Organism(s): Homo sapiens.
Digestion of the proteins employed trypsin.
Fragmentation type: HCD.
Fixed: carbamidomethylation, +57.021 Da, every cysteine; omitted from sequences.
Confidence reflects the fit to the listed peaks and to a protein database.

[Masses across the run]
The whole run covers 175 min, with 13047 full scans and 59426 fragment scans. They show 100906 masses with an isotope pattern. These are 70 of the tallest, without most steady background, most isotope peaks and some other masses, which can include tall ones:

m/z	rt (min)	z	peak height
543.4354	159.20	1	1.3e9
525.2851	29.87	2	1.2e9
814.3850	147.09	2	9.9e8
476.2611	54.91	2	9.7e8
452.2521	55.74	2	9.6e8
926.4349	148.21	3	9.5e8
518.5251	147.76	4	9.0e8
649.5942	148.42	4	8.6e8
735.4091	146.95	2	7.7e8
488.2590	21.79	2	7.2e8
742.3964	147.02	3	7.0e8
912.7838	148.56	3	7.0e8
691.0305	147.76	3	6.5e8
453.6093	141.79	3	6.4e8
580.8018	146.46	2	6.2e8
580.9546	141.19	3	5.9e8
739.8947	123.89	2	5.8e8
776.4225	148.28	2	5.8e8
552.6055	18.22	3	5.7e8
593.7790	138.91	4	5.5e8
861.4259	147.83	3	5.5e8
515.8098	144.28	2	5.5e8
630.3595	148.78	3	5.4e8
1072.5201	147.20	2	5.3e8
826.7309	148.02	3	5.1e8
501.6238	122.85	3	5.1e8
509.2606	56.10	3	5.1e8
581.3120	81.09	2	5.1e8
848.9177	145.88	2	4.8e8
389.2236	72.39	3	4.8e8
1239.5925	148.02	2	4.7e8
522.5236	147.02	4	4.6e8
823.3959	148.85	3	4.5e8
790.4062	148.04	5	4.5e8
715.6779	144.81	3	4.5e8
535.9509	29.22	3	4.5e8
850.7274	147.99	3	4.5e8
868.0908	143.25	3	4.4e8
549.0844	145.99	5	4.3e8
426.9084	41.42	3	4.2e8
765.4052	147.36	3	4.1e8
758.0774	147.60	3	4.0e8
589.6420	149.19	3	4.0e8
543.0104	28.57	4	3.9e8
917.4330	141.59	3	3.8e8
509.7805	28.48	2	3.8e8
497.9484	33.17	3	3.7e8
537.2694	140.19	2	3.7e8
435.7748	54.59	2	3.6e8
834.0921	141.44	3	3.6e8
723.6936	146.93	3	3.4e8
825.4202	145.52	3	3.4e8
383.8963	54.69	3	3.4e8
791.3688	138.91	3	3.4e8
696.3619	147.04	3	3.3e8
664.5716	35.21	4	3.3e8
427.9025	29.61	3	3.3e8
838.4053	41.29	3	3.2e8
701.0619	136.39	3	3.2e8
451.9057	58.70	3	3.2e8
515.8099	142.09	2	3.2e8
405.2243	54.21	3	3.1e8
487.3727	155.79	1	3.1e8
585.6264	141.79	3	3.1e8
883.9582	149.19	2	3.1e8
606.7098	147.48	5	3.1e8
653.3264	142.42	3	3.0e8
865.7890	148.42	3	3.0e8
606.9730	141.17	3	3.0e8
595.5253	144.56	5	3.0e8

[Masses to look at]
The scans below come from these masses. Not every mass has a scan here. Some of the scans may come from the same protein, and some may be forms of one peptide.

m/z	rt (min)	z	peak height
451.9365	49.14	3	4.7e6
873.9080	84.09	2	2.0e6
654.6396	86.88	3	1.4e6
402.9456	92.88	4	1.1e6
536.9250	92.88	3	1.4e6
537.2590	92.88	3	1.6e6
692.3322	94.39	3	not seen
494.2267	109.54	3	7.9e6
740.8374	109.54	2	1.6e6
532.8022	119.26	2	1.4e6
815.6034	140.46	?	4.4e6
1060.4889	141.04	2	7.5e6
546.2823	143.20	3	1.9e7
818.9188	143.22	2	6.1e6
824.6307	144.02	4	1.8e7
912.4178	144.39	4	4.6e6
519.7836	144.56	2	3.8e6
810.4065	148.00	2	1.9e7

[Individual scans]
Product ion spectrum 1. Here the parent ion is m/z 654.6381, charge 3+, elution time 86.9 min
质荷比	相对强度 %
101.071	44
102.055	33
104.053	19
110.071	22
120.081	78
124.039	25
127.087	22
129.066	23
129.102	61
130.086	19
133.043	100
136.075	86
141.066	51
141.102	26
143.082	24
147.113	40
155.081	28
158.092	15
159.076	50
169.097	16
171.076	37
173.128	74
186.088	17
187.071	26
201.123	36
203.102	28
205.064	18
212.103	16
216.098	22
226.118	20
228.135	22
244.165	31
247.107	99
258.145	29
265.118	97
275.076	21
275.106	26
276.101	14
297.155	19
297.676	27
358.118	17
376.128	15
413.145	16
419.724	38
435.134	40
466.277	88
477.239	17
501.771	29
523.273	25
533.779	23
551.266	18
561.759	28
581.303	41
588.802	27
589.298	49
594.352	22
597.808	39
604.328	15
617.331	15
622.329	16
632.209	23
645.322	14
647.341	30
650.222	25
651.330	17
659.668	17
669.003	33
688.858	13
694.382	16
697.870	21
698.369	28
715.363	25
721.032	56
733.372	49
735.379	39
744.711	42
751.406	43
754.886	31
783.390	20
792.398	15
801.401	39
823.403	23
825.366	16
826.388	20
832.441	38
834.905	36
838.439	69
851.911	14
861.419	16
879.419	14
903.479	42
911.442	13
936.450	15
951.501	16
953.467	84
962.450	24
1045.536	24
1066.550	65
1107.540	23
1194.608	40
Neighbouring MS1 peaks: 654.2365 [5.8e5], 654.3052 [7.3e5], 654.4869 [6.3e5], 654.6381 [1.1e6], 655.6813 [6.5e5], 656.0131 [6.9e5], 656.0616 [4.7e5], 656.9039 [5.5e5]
Peptide: EYCNTVQLDSGIDYRK isolated at M+1 [confident]
Source protein: AFG1-like ATPase (AFG1L, Q8WV93)
Ions assigned:
  147.113 y1
  466.277 y3
  581.303 y4
  694.382 y5
  751.406 y6
  838.439 y7
  419.724 y7(2+)
  953.467 y8
  477.239 y8(2+)
  1066.550 y9
  533.779 y9(2+)
  1194.608 y10
  597.808 y10(2+)
  647.341 y11(2+)
  697.870 y12(2+)
  754.886 y13(2+)
  834.905 y14(2+)
  129.102 y1-H2O
  130.086 y1-NH3
  588.802 y10-H2O(2+)
  589.298 y10-NH3(2+)
  688.858 y12-H2O(2+)
  826.388 y14-NH3(2+)
  435.134 b3-H2O
  650.222 b5-H2O
  102.055 a1
  265.118 a2
  258.145 int(SGI)
  358.118 int(CNT-H2O)
  376.128 int(CNT)
  101.071 imm. Q
  133.043 imm. C(cam)
  136.075 imm. Y
  698.369 y12(2+) 13C

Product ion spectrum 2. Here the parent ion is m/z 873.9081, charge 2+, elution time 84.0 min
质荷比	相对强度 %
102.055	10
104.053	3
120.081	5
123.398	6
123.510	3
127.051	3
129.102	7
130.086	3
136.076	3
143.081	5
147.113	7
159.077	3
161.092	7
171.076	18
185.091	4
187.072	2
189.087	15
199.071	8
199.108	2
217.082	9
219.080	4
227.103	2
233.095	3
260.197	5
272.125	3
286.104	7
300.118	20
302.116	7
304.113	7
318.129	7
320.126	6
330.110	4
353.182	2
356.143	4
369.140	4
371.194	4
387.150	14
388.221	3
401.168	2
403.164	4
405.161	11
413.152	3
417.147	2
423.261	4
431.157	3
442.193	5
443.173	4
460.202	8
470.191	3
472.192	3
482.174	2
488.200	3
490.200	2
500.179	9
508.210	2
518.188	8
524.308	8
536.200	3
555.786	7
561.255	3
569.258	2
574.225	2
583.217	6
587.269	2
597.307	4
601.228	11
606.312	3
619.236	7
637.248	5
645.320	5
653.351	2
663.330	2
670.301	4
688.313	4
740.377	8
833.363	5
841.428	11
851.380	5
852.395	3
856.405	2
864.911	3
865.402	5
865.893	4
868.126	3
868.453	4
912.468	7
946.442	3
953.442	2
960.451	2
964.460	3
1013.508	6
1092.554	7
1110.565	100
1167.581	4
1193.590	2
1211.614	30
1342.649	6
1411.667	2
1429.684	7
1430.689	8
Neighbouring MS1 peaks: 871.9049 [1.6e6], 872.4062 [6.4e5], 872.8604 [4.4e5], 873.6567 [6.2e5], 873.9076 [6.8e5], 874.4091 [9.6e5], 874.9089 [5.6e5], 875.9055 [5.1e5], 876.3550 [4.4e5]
Peptide: TSESMTPTATSETYLK [confident]
Source protein: AFG1-like ATPase (AFG1L, Q8WV93)
Ions assigned:
  147.113 y1
  260.197 y2
  423.261 y3
  524.308 y4
  653.351 y5
  740.377 y6
  841.428 y7
  912.468 y8
  1013.508 y9
  1110.565 y10
  555.786 y10(2+)
  1211.614 y11
  606.312 y11(2+)
  1342.649 y12
  1429.684 y13
  189.087 b2
  318.129 b3
  405.161 b4
  536.200 b5
  637.248 b6
  129.102 y1-H2O
  130.086 y1-NH3
  1092.554 y10-H2O
  597.307 y11-H2O(2+)
  1411.667 y13-H2O
  171.076 b2-H2O
  300.118 b3-H2O
  387.150 b4-H2O
  518.188 b5-H2O
  619.236 b6-H2O
  161.092 a2
  865.402 prec-NH3(2+)
  199.071 int(SE-H2O)
  199.108 int(TP)
  217.082 int(SE)
  219.080 int(SM)
  233.095 int(MT)
  286.104 int(SES-H2O)
  302.116 int(SMT-H2O)
  304.113 int(SES)
  320.126 int(SMT)
  371.194 int(TPTA)
  587.269 int(PTATSE)
  102.055 imm. E
  104.053 imm. M
  136.076 imm. Y
  1430.689 y13 13C

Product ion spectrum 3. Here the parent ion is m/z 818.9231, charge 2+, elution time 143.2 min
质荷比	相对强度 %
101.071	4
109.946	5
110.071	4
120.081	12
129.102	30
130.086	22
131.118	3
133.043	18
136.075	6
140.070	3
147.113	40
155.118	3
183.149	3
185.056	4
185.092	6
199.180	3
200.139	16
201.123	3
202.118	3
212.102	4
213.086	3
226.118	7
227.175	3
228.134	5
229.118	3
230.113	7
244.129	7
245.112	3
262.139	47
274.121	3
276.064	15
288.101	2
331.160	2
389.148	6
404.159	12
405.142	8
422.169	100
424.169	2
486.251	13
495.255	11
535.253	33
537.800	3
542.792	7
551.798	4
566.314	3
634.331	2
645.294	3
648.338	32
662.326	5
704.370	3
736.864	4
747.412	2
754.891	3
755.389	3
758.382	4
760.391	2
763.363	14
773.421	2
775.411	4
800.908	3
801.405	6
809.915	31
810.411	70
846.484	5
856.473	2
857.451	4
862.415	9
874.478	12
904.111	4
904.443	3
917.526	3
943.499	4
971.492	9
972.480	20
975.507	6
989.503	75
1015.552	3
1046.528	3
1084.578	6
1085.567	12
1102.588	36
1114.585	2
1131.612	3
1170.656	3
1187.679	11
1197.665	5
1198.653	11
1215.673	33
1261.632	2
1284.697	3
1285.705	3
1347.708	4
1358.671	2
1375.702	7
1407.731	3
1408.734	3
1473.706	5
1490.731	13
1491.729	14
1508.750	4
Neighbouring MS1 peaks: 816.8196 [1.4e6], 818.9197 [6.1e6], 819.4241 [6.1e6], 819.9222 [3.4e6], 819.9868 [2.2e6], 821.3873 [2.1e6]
Peptide: QTFERLVDIICDK [confident]
Source protein: Ras-related protein Rab-3C (RAB3C, Q96E17)
Ions assigned:
  147.113 y1
  262.139 y2
  422.169 y3
  535.253 y4
  648.338 y5
  763.363 y6
  1131.612 y9
  566.314 y9(2+)
  1407.731 y11
  704.370 y11(2+)
  754.891 y12(2+)
  230.113 b2
  662.326 b5
  775.411 b6
  874.478 b7
  989.503 b8
  495.255 b8(2+)
  1102.588 b9
  551.798 b9(2+)
  1215.673 b10
  1375.702 b11
  1490.731 b12
  129.102 y1-H2O
  130.086 y1-NH3
  244.129 y2-H2O
  245.112 y2-NH3
  404.159 y3-H2O
  405.142 y3-NH3
  1114.585 y9-NH3
  212.102 b2-H2O
  213.086 b2-NH3
  645.294 b5-NH3
  758.382 b6-NH3
  856.473 b7-H2O
  857.451 b7-NH3
  971.492 b8-H2O
  972.480 b8-NH3
  486.251 b8-H2O(2+)
  1084.578 b9-H2O
  1085.567 b9-NH3
  542.792 b9-H2O(2+)
  1197.665 b10-H2O
  1198.653 b10-NH3
  1358.671 b11-NH3
  1473.706 b12-NH3
  736.864 b12-H2O(2+)
  101.071 a1
  202.118 a2
  634.331 a5
  747.412 a6
  846.484 a7
  1187.679 a10
  1347.708 a11
  809.915 prec-H2O(2+)
  810.411 prec-NH3(2+)
  199.180 int(II-CO)
  201.123 int(DI-CO)
  227.175 int(II)
  229.118 int(DI)
  274.121 int(IC)
  276.064 int(CD)
  389.148 int(ICD)
  120.081 imm. F
  133.043 imm. C(cam)
  755.389 y12(2+) 13C
  1408.734 y11 13C
  1491.729 b12 13C

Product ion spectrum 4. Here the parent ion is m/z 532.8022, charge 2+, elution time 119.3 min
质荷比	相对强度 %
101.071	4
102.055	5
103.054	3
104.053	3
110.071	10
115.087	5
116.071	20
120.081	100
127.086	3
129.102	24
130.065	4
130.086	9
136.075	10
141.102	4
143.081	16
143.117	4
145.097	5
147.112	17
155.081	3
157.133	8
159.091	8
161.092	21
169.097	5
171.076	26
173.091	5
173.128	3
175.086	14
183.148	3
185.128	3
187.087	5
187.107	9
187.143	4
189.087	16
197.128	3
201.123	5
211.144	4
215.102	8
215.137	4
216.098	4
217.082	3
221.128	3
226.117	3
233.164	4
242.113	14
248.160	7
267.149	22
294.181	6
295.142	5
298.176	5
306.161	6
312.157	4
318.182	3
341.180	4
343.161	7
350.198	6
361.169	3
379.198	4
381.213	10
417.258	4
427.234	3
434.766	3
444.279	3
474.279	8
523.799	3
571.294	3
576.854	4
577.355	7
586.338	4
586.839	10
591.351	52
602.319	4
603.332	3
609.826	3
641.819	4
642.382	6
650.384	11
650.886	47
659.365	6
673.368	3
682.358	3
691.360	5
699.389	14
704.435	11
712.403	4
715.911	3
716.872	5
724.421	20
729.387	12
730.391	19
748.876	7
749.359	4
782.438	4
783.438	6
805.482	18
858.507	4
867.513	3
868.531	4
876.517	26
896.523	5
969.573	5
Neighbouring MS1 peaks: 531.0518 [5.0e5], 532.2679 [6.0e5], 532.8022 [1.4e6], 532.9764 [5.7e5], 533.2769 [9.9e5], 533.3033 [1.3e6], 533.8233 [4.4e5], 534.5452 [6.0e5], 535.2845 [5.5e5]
Peptide: STATLPLSFK [confident]
Source protein: Muscarinic acetylcholine receptor M3 (CHRM3, P20309)
Ions assigned:
  147.112 y1
  294.181 y2
  381.213 y3
  591.351 y5
  704.435 y6
  805.482 y7
  876.517 y8
  189.087 b2
  361.169 b4
  129.102 y1-H2O
  130.086 y1-NH3
  858.507 y8-H2O
  171.076 b2-H2O
  242.113 b3-H2O
  343.161 b4-H2O
  161.092 a2
  523.799 prec-H2O(2+)
  298.176 int(PLS)
  120.081 imm. F

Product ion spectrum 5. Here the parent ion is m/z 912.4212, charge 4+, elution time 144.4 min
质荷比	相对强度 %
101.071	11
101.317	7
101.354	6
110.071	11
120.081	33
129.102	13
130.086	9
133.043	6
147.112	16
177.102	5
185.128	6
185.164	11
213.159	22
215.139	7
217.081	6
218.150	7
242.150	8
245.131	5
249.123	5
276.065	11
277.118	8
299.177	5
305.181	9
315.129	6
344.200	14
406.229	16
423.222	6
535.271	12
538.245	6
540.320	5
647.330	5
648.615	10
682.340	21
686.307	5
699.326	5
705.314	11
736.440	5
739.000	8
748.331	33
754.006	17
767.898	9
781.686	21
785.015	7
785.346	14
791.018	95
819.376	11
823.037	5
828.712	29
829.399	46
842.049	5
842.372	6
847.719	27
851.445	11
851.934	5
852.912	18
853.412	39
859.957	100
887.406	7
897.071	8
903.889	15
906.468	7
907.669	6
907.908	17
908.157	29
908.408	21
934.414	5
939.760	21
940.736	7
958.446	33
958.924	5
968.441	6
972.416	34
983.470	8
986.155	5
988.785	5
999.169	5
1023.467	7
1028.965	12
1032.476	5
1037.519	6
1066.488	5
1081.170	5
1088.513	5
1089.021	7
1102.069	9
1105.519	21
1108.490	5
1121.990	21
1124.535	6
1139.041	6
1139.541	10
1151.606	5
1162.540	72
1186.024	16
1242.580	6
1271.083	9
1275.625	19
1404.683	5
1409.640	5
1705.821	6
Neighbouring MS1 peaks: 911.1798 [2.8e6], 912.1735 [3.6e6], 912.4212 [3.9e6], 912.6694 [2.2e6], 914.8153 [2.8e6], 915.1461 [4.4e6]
Peptide: CDMEDERVISTERGQHLGEQLGFEFFETSAK isolated at M+1 [confident]
Source protein: Ras-related protein Rab-3C (RAB3C, Q96E17)
Ions assigned:
  147.112 y1
  218.150 y2
  305.181 y3
  406.229 y4
  535.271 y5
  682.340 y6
  958.446 y8
  1105.519 y9
  1162.540 y10
  1275.625 y11
  999.169 y26(3+)
  1037.519 y27(3+)
  276.065 b2
  903.889 b15(2+)
  972.416 b16(2+)
  648.615 b16(3+)
  1028.965 b17(2+)
  686.307 b17(3+)
  705.314 b18(3+)
  1121.990 b19(2+)
  748.331 b19(3+)
  1186.024 b20(2+)
  791.018 b20(3+)
  828.712 b21(3+)
  1271.083 b22(2+)
  847.719 b22(3+)
  939.760 b24(3+)
  988.785 b25(3+)
  129.102 y1-H2O
  130.086 y1-NH3
  133.043 a1
  907.669 prec-H2O(4+)
  907.908 prec-NH3(4+)
  185.164 int(VI-CO)
  213.159 int(VI)
  242.150 int(QL)
  249.123 int(FE-CO)
  277.118 int(FE)
  315.129 int(GEQ)
  101.071 imm. Q
  110.071 imm. H
  120.081 imm. F
  908.157 prec-NH3(4+) 13C
  908.408 prec-NH3(4+) 13C2

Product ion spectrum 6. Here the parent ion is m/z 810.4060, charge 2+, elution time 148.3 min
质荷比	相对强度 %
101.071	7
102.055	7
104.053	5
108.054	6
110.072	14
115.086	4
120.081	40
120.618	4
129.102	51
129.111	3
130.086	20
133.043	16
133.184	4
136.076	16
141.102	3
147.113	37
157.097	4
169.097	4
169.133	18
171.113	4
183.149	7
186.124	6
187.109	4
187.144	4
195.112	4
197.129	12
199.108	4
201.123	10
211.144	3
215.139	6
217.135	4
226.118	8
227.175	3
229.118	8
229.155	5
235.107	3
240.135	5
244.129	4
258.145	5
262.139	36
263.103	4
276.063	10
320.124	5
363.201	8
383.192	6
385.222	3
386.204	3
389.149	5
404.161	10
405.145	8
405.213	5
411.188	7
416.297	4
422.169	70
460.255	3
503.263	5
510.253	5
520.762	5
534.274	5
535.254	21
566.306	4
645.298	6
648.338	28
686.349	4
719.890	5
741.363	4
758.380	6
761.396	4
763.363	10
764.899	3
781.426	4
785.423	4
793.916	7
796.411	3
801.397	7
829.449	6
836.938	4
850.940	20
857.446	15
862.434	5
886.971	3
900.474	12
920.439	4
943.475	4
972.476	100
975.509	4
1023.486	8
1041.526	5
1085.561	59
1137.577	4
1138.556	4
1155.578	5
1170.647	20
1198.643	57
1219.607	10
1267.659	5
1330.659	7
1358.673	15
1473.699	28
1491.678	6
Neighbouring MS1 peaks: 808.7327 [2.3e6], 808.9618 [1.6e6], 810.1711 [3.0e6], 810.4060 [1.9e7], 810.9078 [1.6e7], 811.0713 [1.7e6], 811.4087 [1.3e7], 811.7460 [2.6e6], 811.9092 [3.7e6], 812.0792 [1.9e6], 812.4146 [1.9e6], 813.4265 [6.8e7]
Compared with scan 3, the neutral mass is about 17.03 Da lighter. Shared peaks include scan 3's y1, y2, y3, y4, y5, y6 and y9(2+). Moved by the same mass: that scan's b5 to 645.298, b6 to 758.380, b7 to 857.446, b8 to 972.476, b9 to 1085.561.
Peptide: (pyro)-QTFERLVDIICDK [confident]
Source protein: Ras-related protein Rab-3C (RAB3C, Q96E17)
Ions assigned:
  147.113 y1
  262.139 y2
  422.169 y3
  535.254 y4
  648.338 y5
  763.363 y6
  862.434 y7
  975.509 y8
  566.306 y9(2+)
  645.298 b5
  758.380 b6
  857.446 b7
  972.476 b8
  1085.561 b9
  1198.643 b10
  1358.673 b11
  1473.699 b12
  129.102 y1-H2O
  130.086 y1-NH3
  244.129 y2-H2O
  404.161 y3-H2O
  405.145 y3-NH3
  534.274 b9-H2O(2+)
  829.449 a7
  1170.647 a10
  801.397 prec-H2O(2+)
  201.123 int(DI-CO)
  227.175 int(II)
  229.118 int(DI)
  276.063 int(CD)
  389.149 int(ICD)
  101.071 imm. Q
  102.055 imm. E
  120.081 imm. F
  133.043 imm. C(cam)

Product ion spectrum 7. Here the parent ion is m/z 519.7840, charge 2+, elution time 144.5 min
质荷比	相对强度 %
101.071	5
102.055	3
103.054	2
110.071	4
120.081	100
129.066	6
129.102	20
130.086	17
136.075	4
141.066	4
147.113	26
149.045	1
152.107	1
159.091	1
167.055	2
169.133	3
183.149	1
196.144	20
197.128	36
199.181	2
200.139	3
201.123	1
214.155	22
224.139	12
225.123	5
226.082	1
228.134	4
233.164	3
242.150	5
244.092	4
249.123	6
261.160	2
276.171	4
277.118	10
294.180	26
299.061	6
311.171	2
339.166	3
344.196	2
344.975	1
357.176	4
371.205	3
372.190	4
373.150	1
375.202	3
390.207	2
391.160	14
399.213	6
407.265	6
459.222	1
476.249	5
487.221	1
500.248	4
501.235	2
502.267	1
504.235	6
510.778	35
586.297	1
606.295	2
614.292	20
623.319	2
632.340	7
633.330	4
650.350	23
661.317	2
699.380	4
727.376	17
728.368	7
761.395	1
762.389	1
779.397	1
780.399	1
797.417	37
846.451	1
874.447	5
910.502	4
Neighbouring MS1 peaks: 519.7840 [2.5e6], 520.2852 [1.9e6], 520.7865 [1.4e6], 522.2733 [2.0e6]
Peptide: QLFENLFK [confident]
Source protein: AFG1-like ATPase (AFG1L, Q8WV93)
Ions assigned:
  147.113 y1
  294.180 y2
  407.265 y3
  261.160 y4(2+)
  650.350 y5
  797.417 y6
  399.213 y6(2+)
  910.502 y7
  242.150 b2
  129.102 y1-H2O
  130.086 y1-NH3
  276.171 y2-H2O
  632.340 y5-H2O
  390.207 y6-H2O(2+)
  224.139 b2-H2O
  225.123 b2-NH3
  371.205 b3-H2O
  372.190 b3-NH3
  500.248 b4-H2O
  501.235 b4-NH3
  614.292 b5-H2O
  727.376 b6-H2O
  874.447 b7-H2O
  101.071 a1
  214.155 a2
  510.778 prec-H2O(2+)
  200.139 int(NL-CO)
  226.082 int(EN-H2O)
  228.134 int(NL)
  244.092 int(EN)
  249.123 int(FE-CO)
  277.118 int(FE)
  339.166 int(ENL-H2O)
  357.176 int(ENL)
  373.150 int(FEN-H2O)
  375.202 int(NLF)
  391.160 int(FEN)
  102.055 imm. E
  120.081 imm. F

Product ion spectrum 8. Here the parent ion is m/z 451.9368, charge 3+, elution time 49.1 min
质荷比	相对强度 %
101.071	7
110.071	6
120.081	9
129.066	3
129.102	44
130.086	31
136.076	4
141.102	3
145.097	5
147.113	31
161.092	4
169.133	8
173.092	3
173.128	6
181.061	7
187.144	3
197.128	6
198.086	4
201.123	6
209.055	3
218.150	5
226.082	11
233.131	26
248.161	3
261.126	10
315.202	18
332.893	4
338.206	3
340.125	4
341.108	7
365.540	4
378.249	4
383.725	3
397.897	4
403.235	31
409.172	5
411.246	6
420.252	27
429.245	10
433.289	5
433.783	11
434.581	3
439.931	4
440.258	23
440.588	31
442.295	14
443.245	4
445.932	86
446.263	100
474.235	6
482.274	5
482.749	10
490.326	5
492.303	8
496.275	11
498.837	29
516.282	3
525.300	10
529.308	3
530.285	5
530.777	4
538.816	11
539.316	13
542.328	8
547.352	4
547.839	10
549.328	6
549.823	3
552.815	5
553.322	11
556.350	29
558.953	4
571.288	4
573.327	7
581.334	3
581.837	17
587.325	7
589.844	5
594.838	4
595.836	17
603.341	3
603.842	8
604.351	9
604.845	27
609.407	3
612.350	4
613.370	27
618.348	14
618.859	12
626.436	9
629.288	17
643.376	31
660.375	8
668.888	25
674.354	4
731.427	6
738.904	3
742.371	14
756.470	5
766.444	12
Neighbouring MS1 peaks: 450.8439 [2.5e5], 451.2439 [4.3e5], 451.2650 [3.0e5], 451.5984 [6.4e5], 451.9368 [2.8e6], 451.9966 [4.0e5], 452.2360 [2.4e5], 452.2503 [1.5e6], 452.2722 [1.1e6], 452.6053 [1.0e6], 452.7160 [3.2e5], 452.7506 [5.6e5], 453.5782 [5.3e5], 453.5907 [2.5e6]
Peptide: QNDLTRPRILK [confident]
Source protein: AFG1-like ATPase (AFG1L, Q8WV93)
Ions assigned:
  147.113 y1
  187.144 y3(2+)
  626.436 y5
  442.295 y7(2+)
  498.837 y8(2+)
  332.893 y8(3+)
  556.350 y9(2+)
  613.370 y10(2+)
  604.351 b10(2+)
  129.102 y1-H2O
  130.086 y1-NH3
  609.407 y5-NH3
  433.289 y7-H2O(2+)
  433.783 y7-NH3(2+)
  490.326 y8-NH3(2+)
  547.839 y9-NH3(2+)
  226.082 b2-NH3
  340.125 b3-H2O
  341.108 b3-NH3
  482.749 b8-NH3(2+)
  595.836 b10-NH3(2+)
  101.071 a1
  445.932 prec-H2O(3+)
  446.263 prec-NH3(3+)
Another precursor seems to contribute: M(ox)LTINPAK/2 at m/z 452.25, with y2 218.150, b2 261.126, y3 315.202, y4 429.245, y5 542.328, y6 643.376

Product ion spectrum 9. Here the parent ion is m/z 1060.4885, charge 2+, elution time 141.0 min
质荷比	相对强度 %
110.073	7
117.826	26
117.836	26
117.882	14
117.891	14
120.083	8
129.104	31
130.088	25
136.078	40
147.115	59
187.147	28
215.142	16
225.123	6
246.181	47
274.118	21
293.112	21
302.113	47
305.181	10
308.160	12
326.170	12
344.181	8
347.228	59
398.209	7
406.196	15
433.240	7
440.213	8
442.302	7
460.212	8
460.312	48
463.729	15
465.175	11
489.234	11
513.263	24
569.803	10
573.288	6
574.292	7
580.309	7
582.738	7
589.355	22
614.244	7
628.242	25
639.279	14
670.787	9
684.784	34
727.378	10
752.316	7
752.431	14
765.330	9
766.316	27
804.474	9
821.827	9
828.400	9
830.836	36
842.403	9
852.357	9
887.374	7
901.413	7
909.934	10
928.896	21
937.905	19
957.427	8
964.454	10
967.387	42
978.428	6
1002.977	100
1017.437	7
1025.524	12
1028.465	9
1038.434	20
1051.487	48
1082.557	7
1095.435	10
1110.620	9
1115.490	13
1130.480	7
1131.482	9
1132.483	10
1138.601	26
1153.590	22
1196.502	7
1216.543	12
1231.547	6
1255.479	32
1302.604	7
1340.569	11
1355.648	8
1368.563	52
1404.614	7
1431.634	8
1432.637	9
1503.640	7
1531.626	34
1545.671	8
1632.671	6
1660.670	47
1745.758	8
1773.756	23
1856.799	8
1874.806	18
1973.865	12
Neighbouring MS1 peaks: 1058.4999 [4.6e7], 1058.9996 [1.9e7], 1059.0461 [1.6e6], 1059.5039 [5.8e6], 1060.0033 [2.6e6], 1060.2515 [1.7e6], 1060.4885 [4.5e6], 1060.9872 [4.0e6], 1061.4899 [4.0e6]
Peptide: DWYSGRSDAGCLYELTVK [confident]
Source protein: F-box only protein 2 (FBXO2, Q9UK22)
Ions assigned:
  147.115 y1
  246.181 y2
  347.228 y3
  460.312 y4
  589.355 y5
  1025.524 y8
  1082.557 y9
  1153.590 y10
  1355.648 y12
  828.400 y15(2+)
  909.934 y16(2+)
  1002.977 y17(2+)
  302.113 b2
  465.175 b3
  765.330 b6
  852.357 b7
  967.387 b8
  1038.434 b9
  1255.479 b11
  628.242 b11(2+)
  1368.563 b12
  684.784 b12(2+)
  1531.626 b13
  766.316 b13(2+)
  1660.670 b14
  830.836 b14(2+)
  1773.756 b15
  887.374 b15(2+)
  1874.806 b16
  937.905 b16(2+)
  1973.865 b17
  130.088 y1-NH3
  442.302 y4-H2O
  821.827 b14-H2O(2+)
  1856.799 b16-H2O
  928.896 b16-H2O(2+)
  978.428 b17-H2O(2+)
  274.118 a2
  1340.569 a12
  1632.671 a14
  1745.758 a15
  1051.487 prec-H2O(2+)
  293.112 int(YE)
  326.170 int(ELT-H2O)
  344.181 int(ELT)
  406.196 int(LYE)
  136.078 imm. Y

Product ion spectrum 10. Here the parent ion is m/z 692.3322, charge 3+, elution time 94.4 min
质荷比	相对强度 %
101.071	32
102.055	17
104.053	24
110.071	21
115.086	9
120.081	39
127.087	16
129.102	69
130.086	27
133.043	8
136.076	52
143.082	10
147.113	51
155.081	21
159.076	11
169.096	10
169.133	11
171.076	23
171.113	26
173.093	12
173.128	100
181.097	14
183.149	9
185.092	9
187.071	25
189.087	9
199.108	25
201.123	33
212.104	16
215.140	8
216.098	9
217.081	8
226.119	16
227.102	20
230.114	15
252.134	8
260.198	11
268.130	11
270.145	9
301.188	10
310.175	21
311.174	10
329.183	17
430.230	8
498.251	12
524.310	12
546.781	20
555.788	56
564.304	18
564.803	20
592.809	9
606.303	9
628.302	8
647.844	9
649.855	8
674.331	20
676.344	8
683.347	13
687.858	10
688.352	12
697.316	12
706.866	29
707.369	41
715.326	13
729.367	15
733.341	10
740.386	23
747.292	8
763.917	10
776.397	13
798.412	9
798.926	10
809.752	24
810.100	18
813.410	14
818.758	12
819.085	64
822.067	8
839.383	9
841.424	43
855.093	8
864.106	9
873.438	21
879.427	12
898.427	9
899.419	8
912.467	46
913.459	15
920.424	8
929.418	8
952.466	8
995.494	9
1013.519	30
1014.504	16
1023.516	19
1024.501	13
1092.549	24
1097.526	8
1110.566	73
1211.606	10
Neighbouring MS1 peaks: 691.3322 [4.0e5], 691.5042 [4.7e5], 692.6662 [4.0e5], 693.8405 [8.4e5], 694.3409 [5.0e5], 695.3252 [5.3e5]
Against scan 2, the neutral mass is about 328.17 Da heavier. The peaks in common include that scan's y6, y7, y8, y9, y10, y10(2+), y11 and y11(2+). Moved by the same mass: that scan's b4 to 733.341 (b7 here).
Peptide: TVQTSESMTPTATSETYLK [confident]
Source protein: AFG1-like ATPase (AFG1L, Q8WV93)
Ions assigned:
  147.113 y1
  260.198 y2
  524.310 y4
  740.386 y6
  841.424 y7
  912.467 y8
  1013.519 y9
  1110.566 y10
  555.788 y10(2+)
  1211.606 y11
  606.303 y11(2+)
  201.123 b2
  329.183 b3
  430.230 b4
  733.341 b7
  129.102 y1-H2O
  130.086 y1-NH3
  995.494 y9-H2O
  498.251 y9-H2O(2+)
  1092.549 y10-H2O
  546.781 y10-H2O(2+)
  929.418 y17-NH3(2+)
  311.174 b3-H2O
  628.302 b6-H2O
  715.326 b7-H2O
  173.128 a2
  301.188 a3
  252.134 int(PTA-H2O)
  270.145 int(PTA)
  101.071 imm. Q
  102.055 imm. E
  104.053 imm. M
  136.076 imm. Y

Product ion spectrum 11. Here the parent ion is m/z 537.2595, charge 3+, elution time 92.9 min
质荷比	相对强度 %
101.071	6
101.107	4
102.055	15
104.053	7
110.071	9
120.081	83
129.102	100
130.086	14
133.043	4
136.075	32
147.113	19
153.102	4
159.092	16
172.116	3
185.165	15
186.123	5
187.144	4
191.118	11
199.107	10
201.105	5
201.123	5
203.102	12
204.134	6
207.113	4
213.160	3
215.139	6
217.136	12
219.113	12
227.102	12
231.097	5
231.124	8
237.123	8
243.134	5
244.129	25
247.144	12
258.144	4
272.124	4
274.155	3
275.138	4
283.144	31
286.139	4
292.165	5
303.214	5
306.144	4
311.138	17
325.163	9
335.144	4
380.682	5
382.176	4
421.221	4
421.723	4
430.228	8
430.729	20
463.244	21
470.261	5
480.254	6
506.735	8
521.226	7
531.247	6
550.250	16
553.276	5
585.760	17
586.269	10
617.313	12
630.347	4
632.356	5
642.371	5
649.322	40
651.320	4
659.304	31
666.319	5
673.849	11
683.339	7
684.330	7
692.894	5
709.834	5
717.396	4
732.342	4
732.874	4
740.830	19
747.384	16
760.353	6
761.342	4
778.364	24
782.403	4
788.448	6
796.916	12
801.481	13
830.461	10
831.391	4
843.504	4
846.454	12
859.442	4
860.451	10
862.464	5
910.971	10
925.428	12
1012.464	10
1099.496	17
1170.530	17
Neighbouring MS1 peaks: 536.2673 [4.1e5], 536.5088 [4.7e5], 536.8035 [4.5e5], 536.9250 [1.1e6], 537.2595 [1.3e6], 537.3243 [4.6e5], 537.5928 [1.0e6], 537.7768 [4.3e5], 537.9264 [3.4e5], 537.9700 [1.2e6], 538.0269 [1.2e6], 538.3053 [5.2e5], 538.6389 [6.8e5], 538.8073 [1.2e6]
Peptide: KYFASSFEWCRK isolated at M+1 [confident]
Source protein: F-box only protein 2 (FBXO2, Q9UK22)
Ions assigned:
  147.113 y1
  303.214 y2
  463.244 y3
  649.322 y4
  325.163 y4(2+)
  778.364 y5
  925.428 y6
  1012.464 y7
  506.735 y7(2+)
  1099.496 y8
  550.250 y8(2+)
  1170.530 y9
  659.304 y10(2+)
  740.830 y11(2+)
  292.165 b2
  684.330 b6
  129.102 y1-H2O
  130.086 y1-NH3
  760.353 y5-H2O
  761.342 y5-NH3
  380.682 y5-H2O(2+)
  274.155 b2-H2O
  275.138 b2-NH3
  421.221 b3-H2O
  666.319 b6-H2O
  101.107 a1
  531.247 prec-NH3(3+)
  191.118 int(FA-CO)
  219.113 int(FA)
  283.144 int(YF-CO)
  306.144 int(FAS)
  311.138 int(YF)
  382.176 int(YFA)
  102.055 imm. E
  120.081 imm. F
  133.043 imm. C(cam)
  136.075 imm. Y
  159.092 imm. W

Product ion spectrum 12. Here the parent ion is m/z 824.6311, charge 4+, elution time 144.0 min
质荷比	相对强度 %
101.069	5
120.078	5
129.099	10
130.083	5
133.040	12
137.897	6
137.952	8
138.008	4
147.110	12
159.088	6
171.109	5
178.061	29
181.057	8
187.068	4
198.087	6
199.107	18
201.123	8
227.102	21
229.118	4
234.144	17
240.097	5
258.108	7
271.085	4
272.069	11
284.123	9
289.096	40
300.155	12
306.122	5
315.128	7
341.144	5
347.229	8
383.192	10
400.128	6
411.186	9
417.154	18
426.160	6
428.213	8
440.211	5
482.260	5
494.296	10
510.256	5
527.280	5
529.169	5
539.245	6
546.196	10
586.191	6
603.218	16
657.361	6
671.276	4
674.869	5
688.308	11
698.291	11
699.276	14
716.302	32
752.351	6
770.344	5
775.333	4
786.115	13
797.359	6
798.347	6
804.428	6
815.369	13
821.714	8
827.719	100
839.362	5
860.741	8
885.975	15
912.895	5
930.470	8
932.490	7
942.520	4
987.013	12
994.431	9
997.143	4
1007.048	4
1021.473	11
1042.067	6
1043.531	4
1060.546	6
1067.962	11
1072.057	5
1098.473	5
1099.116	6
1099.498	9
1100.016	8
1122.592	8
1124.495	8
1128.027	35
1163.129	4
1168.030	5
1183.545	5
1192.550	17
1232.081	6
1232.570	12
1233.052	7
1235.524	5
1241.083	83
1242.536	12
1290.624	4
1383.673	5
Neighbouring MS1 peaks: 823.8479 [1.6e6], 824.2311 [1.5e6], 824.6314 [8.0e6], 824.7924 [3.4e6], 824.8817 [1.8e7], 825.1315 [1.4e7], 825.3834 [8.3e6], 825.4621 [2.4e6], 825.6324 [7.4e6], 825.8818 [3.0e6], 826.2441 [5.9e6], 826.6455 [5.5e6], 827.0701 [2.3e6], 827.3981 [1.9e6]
Peptide: CQQEGLVPEGGVEEERDHWQQFYFLSK [confident]
Source protein: F-box only protein 2 (FBXO2, Q9UK22)
Ions assigned:
  234.144 y2
  347.229 y3
  494.296 y4
  657.361 y5
  804.428 y6
  932.490 y7
  1060.546 y8
  1383.673 y10
  1021.473 y15(2+)
  1128.027 y18(2+)
  752.351 y18(3+)
  1192.550 y19(2+)
  1241.083 y20(2+)
  827.719 y20(3+)
  860.741 y21(3+)
  289.096 b2
  417.154 b3
  546.196 b4
  603.218 b5
  716.302 b6
  815.369 b7
  1183.545 y19-H2O(2+)
  1232.570 y20-NH3(2+)
  271.085 b2-H2O
  272.069 b2-NH3
  400.128 b3-NH3
  529.169 b4-NH3
  586.191 b5-NH3
  698.291 b6-H2O
  699.276 b6-NH3
  797.359 b7-H2O
  798.347 b7-NH3
  688.308 a6
  199.107 int(PE-CO)
  201.123 int(LS)
  227.102 int(PE)
  229.118 int(VE)
  240.097 int(QE-H2O)
  258.108 int(QE)
  284.123 int(PEG)
  300.155 int(EGL)
  315.128 int(QEG)
  341.144 int(PEGG)
  383.192 int(VPEG)
  428.213 int(QEGL)
  440.211 int(PEGGV)
  120.078 imm. F

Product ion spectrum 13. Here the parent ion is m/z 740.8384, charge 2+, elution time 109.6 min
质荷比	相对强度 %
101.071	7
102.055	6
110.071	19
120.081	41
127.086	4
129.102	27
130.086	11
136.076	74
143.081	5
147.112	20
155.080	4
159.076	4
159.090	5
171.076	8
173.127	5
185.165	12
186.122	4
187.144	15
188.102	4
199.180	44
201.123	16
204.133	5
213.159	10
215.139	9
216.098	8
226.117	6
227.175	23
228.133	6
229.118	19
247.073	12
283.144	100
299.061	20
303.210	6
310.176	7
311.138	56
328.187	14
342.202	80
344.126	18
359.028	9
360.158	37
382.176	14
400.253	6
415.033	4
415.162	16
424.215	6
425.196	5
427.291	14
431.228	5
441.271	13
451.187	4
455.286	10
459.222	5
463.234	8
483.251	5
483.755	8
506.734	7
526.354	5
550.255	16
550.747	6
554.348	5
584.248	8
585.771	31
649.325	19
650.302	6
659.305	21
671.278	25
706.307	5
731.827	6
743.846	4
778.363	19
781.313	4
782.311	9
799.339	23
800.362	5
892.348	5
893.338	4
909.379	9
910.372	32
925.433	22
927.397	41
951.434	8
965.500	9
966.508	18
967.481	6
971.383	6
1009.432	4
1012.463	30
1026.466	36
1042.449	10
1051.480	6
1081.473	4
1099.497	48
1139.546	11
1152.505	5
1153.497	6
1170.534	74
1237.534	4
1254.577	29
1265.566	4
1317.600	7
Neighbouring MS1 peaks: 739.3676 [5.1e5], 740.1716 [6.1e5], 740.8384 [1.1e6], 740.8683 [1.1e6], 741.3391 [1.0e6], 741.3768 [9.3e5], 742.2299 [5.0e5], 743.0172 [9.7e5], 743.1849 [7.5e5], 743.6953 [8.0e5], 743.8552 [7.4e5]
Peptide: YFASSFEWCRK [confident]
Source protein: F-box only protein 2 (FBXO2, Q9UK22)
Ions assigned:
  147.112 y1
  303.210 y2
  649.325 y4
  778.363 y5
  925.433 y6
  1012.463 y7
  506.734 y7(2+)
  1099.497 y8
  550.255 y8(2+)
  1170.534 y9
  585.771 y9(2+)
  1317.600 y10
  659.305 y10(2+)
  311.138 b2
  382.176 b3
  129.102 y1-H2O
  130.086 y1-NH3
  1153.497 y9-NH3
  650.302 y10-H2O(2+)
  283.144 a2
  731.827 prec-H2O(2+)
  159.076 int(AS)
  102.055 imm. E
  120.081 imm. F
  136.076 imm. Y
  159.090 imm. W

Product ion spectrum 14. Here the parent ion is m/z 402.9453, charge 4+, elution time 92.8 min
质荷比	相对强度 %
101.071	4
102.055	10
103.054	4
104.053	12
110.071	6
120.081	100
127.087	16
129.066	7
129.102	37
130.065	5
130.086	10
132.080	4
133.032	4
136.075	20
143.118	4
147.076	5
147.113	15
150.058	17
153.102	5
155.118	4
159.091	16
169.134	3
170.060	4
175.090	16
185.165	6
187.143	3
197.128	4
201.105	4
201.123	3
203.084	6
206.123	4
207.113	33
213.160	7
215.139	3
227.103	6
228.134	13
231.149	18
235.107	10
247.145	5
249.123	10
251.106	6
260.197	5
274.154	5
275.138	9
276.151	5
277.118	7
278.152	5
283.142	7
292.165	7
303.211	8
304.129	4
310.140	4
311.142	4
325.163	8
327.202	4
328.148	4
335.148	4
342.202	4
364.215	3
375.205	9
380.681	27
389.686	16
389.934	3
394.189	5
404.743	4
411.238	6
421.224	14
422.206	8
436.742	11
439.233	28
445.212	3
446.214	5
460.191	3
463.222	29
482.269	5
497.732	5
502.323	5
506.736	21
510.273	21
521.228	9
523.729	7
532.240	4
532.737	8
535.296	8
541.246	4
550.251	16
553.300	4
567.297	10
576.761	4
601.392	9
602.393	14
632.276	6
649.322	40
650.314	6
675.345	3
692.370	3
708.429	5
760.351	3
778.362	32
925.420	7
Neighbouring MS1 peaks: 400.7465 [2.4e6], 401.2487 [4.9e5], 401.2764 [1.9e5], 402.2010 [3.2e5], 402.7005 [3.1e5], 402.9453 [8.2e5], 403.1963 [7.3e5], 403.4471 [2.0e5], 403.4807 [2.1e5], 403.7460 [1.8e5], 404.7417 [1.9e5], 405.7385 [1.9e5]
Relative to scan 13, this peptide measures about 128.09 Da heavier. Shared peaks include scan 13's y1, y2, y4, y5, y6, y7(2+) and y8(2+). Shifted by that mass: that scan's b2 to 439.233 (b3 here), b3 to 510.273 (b4 here).
Peptide: KYFASSFEWCRK [confident]
Source protein: F-box only protein 2 (FBXO2, Q9UK22)
Ions assigned:
  147.113 y1
  303.211 y2
  649.322 y4
  325.163 y4(2+)
  778.362 y5
  389.686 y5(2+)
  925.420 y6
  463.222 y6(2+)
  506.736 y7(2+)
  550.251 y8(2+)
  292.165 b2
  439.233 b3
  510.273 b4
  129.102 y1-H2O
  130.086 y1-NH3
  446.214 y3-NH3
  760.351 y5-H2O
  380.681 y5-H2O(2+)
  497.732 y7-H2O(2+)
  541.246 y8-H2O(2+)
  576.761 y9-H2O(2+)
  274.154 b2-H2O
  275.138 b2-NH3
  421.224 b3-H2O
  422.206 b3-NH3
  411.238 a3
  207.113 int(SF-CO)
  235.107 int(SF)
  249.123 int(FE-CO)
  277.118 int(FE)
  102.055 imm. E
  120.081 imm. F
  136.075 imm. Y
  159.091 imm. W

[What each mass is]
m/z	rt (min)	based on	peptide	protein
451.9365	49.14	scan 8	QNDLTRPRILK	AFG1L
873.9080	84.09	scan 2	TSESMTPTATSETYLK	AFG1L
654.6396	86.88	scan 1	EYCNTVQLDSGIDYRK isolated at M+1	AFG1L
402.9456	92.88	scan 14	KYFASSFEWCRK	FBXO2
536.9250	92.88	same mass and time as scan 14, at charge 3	KYFASSFEWCRK	FBXO2
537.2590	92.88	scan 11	KYFASSFEWCRK isolated at M+1	FBXO2
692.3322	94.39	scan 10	TVQTSESMTPTATSETYLK	AFG1L
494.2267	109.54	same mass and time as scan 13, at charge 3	YFASSFEWCRK	FBXO2
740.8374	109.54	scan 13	YFASSFEWCRK	FBXO2
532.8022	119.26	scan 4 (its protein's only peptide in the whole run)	STATLPLSFK	CHRM3 (rests on one peptide)
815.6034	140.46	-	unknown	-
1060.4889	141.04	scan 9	DWYSGRSDAGCLYELTVK	FBXO2
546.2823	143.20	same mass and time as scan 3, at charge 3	QTFERLVDIICDK	RAB3C
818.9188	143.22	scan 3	QTFERLVDIICDK	RAB3C
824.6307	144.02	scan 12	CQQEGLVPEGGVEEERDHWQQFYFLSK	FBXO2
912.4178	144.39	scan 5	CDMEDERVISTERGQHLGEQLGFEFFETSAK isolated at M+1	RAB3C
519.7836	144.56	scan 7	QLFENLFK	AFG1L
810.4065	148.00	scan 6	(pyro)-QTFERLVDIICDK	RAB3C

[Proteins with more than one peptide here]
- Scans 1, 2, 7, 8 and 10: 5 peptides of AFG1-like ATPase (AFG1L, Q8WV93). These scans cover residues 49-67, 228-235, 270-285 and 318-328 of its 481 residues.
- Scans 3, 5 and 6: 2 peptides of Ras-related protein Rab-3C (RAB3C, Q96E17). These scans cover residues 145-175 and 182-194 of its 227 residues.
- Scans 9, 11, 12, 13 and 14: 4 peptides of F-box only protein 2 (FBXO2, Q9UK22). These scans cover residues 92-118, 167-178 and 205-222 of its 296 residues.